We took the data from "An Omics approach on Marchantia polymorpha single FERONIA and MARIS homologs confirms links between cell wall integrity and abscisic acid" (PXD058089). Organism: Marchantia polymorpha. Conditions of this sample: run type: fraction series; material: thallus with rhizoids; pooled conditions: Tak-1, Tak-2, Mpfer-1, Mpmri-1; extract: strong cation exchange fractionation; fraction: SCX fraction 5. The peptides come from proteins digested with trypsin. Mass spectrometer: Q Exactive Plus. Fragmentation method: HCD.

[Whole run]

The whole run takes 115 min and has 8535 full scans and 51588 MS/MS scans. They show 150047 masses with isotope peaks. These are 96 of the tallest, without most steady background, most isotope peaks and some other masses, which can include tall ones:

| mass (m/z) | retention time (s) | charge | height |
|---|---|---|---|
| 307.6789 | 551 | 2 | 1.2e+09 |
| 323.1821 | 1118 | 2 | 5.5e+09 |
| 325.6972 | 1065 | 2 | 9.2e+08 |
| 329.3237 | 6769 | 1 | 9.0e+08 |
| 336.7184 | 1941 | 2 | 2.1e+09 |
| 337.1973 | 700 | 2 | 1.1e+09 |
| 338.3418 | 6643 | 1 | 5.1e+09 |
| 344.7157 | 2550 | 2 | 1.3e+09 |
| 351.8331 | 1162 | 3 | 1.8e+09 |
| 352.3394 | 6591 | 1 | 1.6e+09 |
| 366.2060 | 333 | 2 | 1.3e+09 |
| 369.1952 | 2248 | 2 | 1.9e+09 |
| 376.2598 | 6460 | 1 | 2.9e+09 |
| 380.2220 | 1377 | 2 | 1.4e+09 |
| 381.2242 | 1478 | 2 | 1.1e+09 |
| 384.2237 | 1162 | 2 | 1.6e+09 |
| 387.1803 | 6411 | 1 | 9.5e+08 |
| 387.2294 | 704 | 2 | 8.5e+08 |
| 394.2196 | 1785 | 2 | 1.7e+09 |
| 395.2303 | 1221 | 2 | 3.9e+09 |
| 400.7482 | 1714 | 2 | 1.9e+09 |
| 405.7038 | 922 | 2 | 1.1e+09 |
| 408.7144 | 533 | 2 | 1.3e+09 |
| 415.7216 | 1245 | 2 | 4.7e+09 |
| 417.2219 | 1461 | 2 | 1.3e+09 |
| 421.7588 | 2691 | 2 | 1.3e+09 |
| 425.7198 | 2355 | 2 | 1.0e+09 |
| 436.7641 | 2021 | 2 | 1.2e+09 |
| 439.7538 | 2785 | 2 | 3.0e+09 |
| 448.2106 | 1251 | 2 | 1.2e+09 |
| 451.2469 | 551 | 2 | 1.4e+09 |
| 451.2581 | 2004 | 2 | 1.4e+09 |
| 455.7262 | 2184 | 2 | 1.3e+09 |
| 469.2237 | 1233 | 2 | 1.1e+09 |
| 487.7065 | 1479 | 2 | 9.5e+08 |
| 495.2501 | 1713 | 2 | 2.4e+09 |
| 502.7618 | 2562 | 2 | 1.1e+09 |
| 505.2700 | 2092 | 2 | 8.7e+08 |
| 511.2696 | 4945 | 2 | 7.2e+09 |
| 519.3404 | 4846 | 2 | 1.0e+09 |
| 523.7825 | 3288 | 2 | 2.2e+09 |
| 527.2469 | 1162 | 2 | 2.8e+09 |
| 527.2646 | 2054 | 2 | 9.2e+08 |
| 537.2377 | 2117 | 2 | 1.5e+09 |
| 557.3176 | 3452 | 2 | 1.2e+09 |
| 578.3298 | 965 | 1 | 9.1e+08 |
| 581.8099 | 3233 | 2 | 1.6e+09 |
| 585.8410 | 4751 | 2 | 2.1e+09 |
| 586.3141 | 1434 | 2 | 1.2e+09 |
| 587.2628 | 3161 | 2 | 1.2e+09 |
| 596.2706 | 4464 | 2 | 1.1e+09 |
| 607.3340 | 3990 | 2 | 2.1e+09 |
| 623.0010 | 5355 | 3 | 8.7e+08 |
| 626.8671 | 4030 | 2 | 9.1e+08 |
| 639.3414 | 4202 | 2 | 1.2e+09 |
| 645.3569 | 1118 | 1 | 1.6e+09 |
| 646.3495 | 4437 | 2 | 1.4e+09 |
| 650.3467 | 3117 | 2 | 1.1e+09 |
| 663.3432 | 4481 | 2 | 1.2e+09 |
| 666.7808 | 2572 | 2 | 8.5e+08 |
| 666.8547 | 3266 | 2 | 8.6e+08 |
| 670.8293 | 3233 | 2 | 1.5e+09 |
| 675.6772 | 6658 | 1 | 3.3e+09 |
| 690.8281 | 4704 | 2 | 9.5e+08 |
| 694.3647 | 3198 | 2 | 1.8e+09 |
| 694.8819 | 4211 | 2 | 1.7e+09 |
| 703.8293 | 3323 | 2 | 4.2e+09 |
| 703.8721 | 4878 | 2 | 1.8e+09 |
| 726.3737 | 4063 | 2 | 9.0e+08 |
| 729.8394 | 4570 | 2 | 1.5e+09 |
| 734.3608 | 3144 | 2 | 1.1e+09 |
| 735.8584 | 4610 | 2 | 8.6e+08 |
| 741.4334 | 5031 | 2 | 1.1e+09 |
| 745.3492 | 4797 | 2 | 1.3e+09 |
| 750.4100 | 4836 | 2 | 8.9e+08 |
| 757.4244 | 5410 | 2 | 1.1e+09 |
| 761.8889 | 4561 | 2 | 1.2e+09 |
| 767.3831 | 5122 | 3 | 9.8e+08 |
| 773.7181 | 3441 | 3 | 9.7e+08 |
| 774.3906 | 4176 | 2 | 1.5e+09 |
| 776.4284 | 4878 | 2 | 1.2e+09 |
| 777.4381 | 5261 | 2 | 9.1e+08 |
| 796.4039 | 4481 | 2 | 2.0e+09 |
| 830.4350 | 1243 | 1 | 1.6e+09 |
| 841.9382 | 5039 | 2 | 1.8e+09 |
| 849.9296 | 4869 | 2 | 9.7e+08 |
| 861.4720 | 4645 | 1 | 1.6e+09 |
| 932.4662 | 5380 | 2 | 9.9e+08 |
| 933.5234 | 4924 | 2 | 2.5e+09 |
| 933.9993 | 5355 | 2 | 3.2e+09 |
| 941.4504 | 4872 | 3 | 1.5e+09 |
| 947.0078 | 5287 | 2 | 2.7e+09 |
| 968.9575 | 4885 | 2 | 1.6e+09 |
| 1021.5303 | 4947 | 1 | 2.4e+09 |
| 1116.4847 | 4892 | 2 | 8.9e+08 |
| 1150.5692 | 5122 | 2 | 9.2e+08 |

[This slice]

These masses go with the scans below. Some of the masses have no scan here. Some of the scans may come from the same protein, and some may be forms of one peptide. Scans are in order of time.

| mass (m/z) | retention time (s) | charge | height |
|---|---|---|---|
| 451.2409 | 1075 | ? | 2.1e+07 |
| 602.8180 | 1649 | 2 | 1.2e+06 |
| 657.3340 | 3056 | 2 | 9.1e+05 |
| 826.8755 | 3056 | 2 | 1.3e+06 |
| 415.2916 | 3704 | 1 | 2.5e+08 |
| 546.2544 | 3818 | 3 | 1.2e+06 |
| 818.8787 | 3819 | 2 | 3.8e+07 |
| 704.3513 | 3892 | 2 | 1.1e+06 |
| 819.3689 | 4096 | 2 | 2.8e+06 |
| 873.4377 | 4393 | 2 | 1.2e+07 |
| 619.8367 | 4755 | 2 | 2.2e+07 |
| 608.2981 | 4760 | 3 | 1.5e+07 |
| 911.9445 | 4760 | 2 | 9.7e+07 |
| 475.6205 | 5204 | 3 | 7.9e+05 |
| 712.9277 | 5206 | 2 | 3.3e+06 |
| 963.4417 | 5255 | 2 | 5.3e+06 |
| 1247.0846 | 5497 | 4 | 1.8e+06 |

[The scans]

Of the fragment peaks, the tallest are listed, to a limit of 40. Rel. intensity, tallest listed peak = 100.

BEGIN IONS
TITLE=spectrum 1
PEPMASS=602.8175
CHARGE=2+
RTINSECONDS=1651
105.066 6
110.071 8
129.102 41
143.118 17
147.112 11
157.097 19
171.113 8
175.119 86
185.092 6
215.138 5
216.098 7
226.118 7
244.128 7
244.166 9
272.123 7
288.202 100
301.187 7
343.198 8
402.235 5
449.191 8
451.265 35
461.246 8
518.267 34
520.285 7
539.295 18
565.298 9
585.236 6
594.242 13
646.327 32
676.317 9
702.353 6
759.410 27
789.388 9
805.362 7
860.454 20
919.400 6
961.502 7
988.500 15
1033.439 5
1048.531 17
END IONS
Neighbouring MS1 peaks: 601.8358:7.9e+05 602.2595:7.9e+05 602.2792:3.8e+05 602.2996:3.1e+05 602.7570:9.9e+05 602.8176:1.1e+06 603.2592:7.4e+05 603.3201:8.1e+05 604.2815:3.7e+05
Sequence: GVSTTLQGGTQR (confidence 0.99)
Source protein: Myb-like domain-containing protein (AXG93_3661s1220, A0A176VKL7)
Annotated peaks:
y1 175.119
a2 129.102
y5 518.267
y6 646.327
y7 759.410
y8 860.454
b2 157.097
y10 1048.531
y11-H2O(2+) 565.298
internal TLQ 343.198
y4 461.246
b3 244.128
b3-H2O 226.118
y9 961.502
internal GGT 216.098
internal TL 215.138

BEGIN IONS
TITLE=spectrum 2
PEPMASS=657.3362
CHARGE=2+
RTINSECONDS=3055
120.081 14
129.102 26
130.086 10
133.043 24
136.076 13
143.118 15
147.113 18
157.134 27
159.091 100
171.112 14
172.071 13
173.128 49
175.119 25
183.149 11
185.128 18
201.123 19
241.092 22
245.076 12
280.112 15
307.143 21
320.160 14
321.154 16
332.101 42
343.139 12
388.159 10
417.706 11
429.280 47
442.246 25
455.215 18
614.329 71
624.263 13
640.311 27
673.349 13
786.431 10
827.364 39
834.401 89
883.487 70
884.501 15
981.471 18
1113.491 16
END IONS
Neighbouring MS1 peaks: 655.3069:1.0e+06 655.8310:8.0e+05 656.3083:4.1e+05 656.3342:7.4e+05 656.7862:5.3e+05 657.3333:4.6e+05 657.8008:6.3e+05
Sequence: unknown

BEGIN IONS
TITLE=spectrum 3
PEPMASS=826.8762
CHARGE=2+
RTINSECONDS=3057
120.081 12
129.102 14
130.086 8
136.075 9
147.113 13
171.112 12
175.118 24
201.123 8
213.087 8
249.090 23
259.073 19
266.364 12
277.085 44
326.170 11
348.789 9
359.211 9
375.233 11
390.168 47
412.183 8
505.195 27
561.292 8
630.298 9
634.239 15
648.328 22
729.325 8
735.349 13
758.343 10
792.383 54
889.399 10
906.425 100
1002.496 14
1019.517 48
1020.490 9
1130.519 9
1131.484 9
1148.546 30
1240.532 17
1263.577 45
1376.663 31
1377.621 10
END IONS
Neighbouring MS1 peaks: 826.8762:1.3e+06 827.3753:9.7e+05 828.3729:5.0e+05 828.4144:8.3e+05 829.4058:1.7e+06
Sequence: M(ox)ELDELNGSSGETVR (confidence 0.99)
Source protein: Uncharacterized protein (Mp_1g15670, A0AAF6AQJ5)
Annotated peaks:
y9 906.425
y8 792.383
y10 1019.517
b3 390.168
y12 1263.577
b2 277.085
y13 1376.663
y11 1148.546
b4 505.195
y1 175.118
a2 249.090
y6 648.328
b2-H2O 259.073
b5 634.239
y3 375.233
b3-CH4SO 326.170
y9-NH3 889.399
internal TV 201.123
b2-CH4SO 213.087
y5 561.292

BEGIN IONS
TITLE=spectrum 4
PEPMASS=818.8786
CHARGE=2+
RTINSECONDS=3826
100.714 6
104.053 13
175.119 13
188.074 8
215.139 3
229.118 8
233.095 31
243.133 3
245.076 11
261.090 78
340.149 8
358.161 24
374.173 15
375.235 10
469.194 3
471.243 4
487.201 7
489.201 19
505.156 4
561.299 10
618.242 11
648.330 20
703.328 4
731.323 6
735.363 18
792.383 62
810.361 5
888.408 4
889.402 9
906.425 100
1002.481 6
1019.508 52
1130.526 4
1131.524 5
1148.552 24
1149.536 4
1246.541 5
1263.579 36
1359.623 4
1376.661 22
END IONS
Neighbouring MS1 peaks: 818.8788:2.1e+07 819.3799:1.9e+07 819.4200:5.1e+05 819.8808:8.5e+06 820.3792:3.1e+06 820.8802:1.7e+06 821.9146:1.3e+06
Against scan 3, the neutral mass is about 16.00 Da lighter. Shared peaks include scan 3's y5, y6, y8, y9, y10, y11, y12 and y13. Moved by the same mass: scan 3's b2 to 261.090, b3 to 374.173, b4 to 489.201, b5 to 618.242.
Sequence: MELDELNGSSGETVR (confidence 0.99)
Source protein: Uncharacterized protein (Mp_1g15670, A0AAF6AQJ5)
Annotated peaks:
y9 906.425
b2 261.090
y8 792.383
y10 1019.508
y12 1263.579
a2 233.095
y11 1148.552
internal ELD 358.161
y13 1376.661
y6 648.330
b4 489.201
y7 735.363
b3 374.173
M immonium 104.053
y1 175.119
b5 618.242
internal DE 245.076
y5 561.299
y3 375.235
y9-NH3 889.402
internal ELD-H2O 340.149
internal LD 229.118
internal ELDE 487.201
b6 731.323
y10-NH3 1002.481
y12-NH3 1246.541
y11-NH3 1131.524
parent-NH3(2+) 810.361
a6 703.328
y9-H2O 888.408
internal LDEL 471.243
internal EL 243.133
internal EL-CO 215.139

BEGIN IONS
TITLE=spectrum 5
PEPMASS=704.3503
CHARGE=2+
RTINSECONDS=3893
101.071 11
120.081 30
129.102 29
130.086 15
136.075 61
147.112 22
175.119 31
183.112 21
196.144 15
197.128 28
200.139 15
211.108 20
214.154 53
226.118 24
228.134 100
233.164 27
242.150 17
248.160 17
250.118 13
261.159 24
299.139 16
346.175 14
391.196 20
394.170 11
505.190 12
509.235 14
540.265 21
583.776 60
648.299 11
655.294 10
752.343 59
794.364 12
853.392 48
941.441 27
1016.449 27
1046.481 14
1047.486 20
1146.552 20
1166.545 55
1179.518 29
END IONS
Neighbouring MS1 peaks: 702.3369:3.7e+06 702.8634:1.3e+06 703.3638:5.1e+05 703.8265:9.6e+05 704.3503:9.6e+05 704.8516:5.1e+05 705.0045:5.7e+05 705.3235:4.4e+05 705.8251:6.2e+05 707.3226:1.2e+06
Sequence: QIPQFTAEVSC(cam)K (confidence 0.90)
Source protein: Late embryogenesis abundant protein LEA-2 subgroup domain-containing protein (AXG93_3218s1260, A0A176WII5)
Annotated peaks:
y10(2+) 583.776
y10 1166.545
a2 214.154
F immonium 120.081
y1-H2O 129.102
y8 941.441
y1 147.112
b2 242.150
y1-NH3 130.086
y7 794.364
y3 394.170
a1 101.071

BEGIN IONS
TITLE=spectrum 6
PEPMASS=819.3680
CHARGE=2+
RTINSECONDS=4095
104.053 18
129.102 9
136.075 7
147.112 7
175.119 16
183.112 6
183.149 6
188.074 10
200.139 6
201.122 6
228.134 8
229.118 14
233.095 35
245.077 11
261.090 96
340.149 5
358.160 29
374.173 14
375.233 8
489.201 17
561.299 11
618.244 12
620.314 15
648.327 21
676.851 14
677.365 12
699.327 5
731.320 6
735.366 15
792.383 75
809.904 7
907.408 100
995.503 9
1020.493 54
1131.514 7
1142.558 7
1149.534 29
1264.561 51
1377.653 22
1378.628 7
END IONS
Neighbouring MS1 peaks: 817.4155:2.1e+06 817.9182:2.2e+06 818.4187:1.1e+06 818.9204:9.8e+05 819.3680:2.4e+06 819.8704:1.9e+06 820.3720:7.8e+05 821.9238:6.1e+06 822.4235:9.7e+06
Relative to scan 4, this peptide measures about 0.98 Da heavier. Recurring here: that scan's b5, b6, y1, y3, y5, y6, y7 and y8. Shifted by that mass: scan 4's y9 to 907.408, y10 to 1020.493, y11 to 1149.534, y12 to 1264.561, y13 to 1377.653.
Sequence: MELDELN(deam)GSSGETVR (confidence 0.99)
Source protein: Uncharacterized protein (Mp_1g15670, A0AAF6AQJ5)
Annotated peaks:
y9 907.408
b2 261.090
y8 792.383
y10 1020.493
y12 1264.561
a2 233.095
y11 1149.534
internal ELD 358.160
y13 1377.653
y6 648.327
M immonium 104.053
b4 489.201
y1 175.119
y7 735.366
internal LD 229.118
b3 374.173
b5 618.244
internal DE 245.077
y5 561.299
y3 375.233
y11-H2O 1131.514
internal TV-H2O 183.112
internal TV 201.122
b6 731.320
internal ELD-H2O 340.149

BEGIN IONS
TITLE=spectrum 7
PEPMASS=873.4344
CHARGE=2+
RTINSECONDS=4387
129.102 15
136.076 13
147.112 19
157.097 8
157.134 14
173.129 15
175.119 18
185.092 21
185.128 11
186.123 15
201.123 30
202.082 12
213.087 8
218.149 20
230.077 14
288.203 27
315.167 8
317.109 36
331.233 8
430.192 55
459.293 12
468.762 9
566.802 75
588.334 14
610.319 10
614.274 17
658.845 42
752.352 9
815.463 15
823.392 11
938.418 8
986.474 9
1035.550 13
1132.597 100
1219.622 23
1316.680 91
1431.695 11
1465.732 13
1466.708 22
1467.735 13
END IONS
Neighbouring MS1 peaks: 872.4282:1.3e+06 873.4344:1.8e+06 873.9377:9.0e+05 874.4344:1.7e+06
Sequence: ISNDPSPGYNIEQLAK (confidence 0.90)
Source protein: Glycoprotease 2 (GCP2, A0A176WL81)
Annotated peaks:
y10 1132.597
y12 1316.680
y10(2+) 566.802
b4 430.192
y12(2+) 658.845
internal SND 317.109
b2 201.123
y11 1219.622
internal PS 185.092
y2 218.149
y1 147.112
b6 614.274
a2 173.129
y7 815.463
y1-H2O 129.102
internal LA-CO 157.134
y5 588.334
internal ND 230.077
y9 1035.550
Y immonium 136.076
internal SN 202.082
y4 459.293
y13 1431.695
internal LA 185.128
y11(2+) 610.319
b3 315.167
y3 331.233
internal PS-CO 157.097
internal DP 213.087

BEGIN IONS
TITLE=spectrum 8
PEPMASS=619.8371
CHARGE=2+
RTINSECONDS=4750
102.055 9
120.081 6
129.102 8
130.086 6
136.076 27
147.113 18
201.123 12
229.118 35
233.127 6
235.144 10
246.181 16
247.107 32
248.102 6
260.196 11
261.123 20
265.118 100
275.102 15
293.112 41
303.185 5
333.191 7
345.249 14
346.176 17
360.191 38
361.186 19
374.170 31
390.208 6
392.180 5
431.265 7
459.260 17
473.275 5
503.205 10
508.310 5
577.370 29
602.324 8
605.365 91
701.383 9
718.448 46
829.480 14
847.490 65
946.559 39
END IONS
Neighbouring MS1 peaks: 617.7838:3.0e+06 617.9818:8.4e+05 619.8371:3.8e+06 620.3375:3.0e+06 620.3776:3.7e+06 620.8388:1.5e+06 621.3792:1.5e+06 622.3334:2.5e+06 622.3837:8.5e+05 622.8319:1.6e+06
Sequence: EYVELPYVVK (confidence 0.99)
Source protein: Glycoprotease 2 (GCP2, A0A176WL81)
Annotated peaks:
a2 265.118
y5 605.365
y7 847.490
y6 718.448
b2 293.112
y8 946.559
internal PYV 360.191
internal VE 229.118
b3-H2O 374.170
Y immonium 136.076
internal PY 261.123
y1 147.113
internal PYVV 459.260
y2 246.181
b2-H2O 275.102
y7-H2O 829.480
y3 345.249
internal VE-CO 201.123
a1 102.055
y1-H2O 129.102
internal PY-CO 233.127
y1-NH3 130.086
b3 392.180
internal LPYV 473.275
y4 508.310
y5(2+) 303.185

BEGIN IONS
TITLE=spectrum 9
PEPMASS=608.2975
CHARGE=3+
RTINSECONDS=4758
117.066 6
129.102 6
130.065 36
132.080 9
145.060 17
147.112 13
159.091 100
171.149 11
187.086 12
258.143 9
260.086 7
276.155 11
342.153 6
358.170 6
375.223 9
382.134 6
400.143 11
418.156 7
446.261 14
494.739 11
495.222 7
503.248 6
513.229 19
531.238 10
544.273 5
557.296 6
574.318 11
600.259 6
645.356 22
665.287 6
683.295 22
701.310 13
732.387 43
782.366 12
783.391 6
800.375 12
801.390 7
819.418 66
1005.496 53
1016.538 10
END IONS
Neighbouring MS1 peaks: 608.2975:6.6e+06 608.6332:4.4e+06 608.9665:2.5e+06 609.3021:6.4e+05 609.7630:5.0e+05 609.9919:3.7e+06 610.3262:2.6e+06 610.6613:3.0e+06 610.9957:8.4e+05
Sequence: SGDGTLSTVWSSAQAVEK (confidence 0.99)
Source protein: Uncharacterized protein (Mp_1g15670, A0AAF6AQJ5)
Annotated peaks:
W immonium 159.091
y8 819.418
y9 1005.496
y7 732.387
y6 645.356
b6-H2O 513.229
b2 145.060
y4 446.261
y1 147.112
b8-H2O 701.310
b9-H2O 800.375
y2 276.155
y5 574.318
y9-NH3(2+) 494.739
b5-H2O 400.143
b6 531.238
y2-H2O 258.143
y3 375.223
b3 260.086
b5 418.156
y5-NH3 557.296
a2 117.066
b7-H2O 600.259
internal SAQA 358.170
y9(2+) 503.248
y1-H2O 129.102
y10-NH3(2+) 544.273

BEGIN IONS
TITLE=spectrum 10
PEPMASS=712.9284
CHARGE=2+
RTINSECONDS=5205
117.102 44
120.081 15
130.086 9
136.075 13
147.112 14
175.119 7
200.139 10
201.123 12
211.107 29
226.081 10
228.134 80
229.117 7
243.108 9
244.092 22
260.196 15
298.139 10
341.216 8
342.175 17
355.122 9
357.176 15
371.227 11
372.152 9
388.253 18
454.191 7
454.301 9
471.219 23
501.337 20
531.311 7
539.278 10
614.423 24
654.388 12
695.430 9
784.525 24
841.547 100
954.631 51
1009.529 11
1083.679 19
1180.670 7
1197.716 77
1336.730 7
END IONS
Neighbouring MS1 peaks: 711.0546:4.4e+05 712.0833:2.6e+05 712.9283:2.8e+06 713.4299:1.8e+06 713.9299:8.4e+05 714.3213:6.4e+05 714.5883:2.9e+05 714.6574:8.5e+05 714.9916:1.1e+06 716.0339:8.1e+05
Sequence: VQNELGGILLQIK (confidence 0.99)
Source protein: Uncharacterized protein (Mp_1g15670, A0AAF6AQJ5)
Annotated peaks:
y8 841.547
b2 228.134
y11 1197.716
y9 954.631
b2-NH3 211.107
y7 784.525
y5 614.423
b4 471.219
internal NE 244.092
y4 501.337
y10 1083.679
y3 388.253
b3 342.175
internal NEL 357.176
y2 260.196
y1 147.112
y12-H2O(2+) 654.388
y3-NH3 371.227
internal NE-H2O 226.081
a2 200.139
y1-NH3 130.086
internal QNE 372.152
internal QN 243.108
internal LGGI 341.216
b4-NH3 454.191

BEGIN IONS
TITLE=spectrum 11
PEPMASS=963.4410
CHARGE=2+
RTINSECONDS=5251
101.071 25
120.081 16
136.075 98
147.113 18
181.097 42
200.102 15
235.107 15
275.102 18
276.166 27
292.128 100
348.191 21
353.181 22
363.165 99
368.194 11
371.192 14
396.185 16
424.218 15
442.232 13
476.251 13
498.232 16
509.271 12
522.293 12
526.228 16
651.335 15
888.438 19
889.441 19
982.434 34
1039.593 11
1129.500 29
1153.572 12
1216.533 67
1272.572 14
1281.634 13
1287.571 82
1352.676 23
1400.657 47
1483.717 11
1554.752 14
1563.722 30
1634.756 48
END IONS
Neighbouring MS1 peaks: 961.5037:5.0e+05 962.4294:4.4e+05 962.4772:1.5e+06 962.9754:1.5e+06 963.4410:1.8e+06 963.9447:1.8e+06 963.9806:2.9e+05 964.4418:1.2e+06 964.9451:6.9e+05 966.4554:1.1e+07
Sequence: YQAYLASFSEDEDFLK (confidence 0.99)
Source protein: Uncharacterized protein (Mp_1g15670, A0AAF6AQJ5)
Annotated peaks:
b2 292.128
b3 363.165
Y immonium 136.075
y11 1287.571
y10 1216.533
y14 1634.756
y12 1400.657
y8 982.434
y13 1563.722
y9 1129.500
Q immonium 101.071
internal AYL 348.191
b2-NH3 275.102
y1 147.113
b4 526.228
a4 498.232
F immonium 120.081
internal AY 235.107
y5 651.335
internal QA 200.102
internal QAYL 476.251
y4 522.293

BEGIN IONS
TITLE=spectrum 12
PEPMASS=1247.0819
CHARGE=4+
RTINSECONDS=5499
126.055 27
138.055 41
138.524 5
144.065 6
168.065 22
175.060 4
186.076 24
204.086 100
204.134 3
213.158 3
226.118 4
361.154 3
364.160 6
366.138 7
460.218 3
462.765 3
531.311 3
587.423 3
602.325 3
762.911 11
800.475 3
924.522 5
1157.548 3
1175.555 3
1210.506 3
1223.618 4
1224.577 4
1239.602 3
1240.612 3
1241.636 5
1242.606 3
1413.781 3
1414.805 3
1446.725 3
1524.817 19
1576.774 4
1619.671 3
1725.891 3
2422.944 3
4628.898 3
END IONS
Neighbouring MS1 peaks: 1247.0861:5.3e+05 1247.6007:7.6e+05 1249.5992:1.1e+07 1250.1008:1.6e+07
Sequence: unidentified

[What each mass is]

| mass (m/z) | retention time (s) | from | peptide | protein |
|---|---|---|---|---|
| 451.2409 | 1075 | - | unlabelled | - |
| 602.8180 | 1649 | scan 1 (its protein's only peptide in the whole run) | GVSTTLQGGTQR | Myb-like domain-containing protein (A0A176VKL7) (rests on one peptide) |
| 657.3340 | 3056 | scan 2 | unlabelled | - |
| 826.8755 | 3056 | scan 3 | M(ox)ELDELNGSSGETVR | Uncharacterized protein (A0AAF6AQJ5) |
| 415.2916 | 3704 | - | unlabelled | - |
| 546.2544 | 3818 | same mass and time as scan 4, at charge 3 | MELDELNGSSGETVR | Uncharacterized protein (A0AAF6AQJ5) |
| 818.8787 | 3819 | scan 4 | MELDELNGSSGETVR | Uncharacterized protein (A0AAF6AQJ5) |
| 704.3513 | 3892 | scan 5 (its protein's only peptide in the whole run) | QIPQFTAEVSC(cam)K | Late embryogenesis abundant protein LEA-2 subgroup domain-containing protein (A0A176WII5) (rests on one peptide) |
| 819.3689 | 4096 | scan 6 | MELDELN(deam)GSSGETVR | Uncharacterized protein (A0AAF6AQJ5) |
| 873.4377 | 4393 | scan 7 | ISNDPSPGYNIEQLAK | GCP2 |
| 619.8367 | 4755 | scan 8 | EYVELPYVVK | GCP2 |
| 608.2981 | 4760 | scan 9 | SGDGTLSTVWSSAQAVEK | Uncharacterized protein (A0AAF6AQJ5) |
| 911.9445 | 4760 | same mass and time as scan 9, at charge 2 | SGDGTLSTVWSSAQAVEK | Uncharacterized protein (A0AAF6AQJ5) |
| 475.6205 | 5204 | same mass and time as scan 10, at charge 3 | VQNELGGILLQIK | Uncharacterized protein (A0AAF6AQJ5) |
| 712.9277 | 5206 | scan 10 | VQNELGGILLQIK | Uncharacterized protein (A0AAF6AQJ5) |
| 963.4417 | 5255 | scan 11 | YQAYLASFSEDEDFLK | Uncharacterized protein (A0AAF6AQJ5) |
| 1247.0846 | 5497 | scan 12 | unlabelled | - |

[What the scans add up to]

- Scans 3, 4, 6, 9, 10 and 11: 4 peptides of Uncharacterized protein (Mp_1g15670, A0AAF6AQJ5). These scans cover residues 112-129, 139-153, 170-185 and 188-200 of its 230 residues.
- Scans 7 and 8: 2 peptides of Glycoprotease 2 (GCP2, A0A176WL81). These scans cover residues 170-185 and 189-198 of its 370 residues.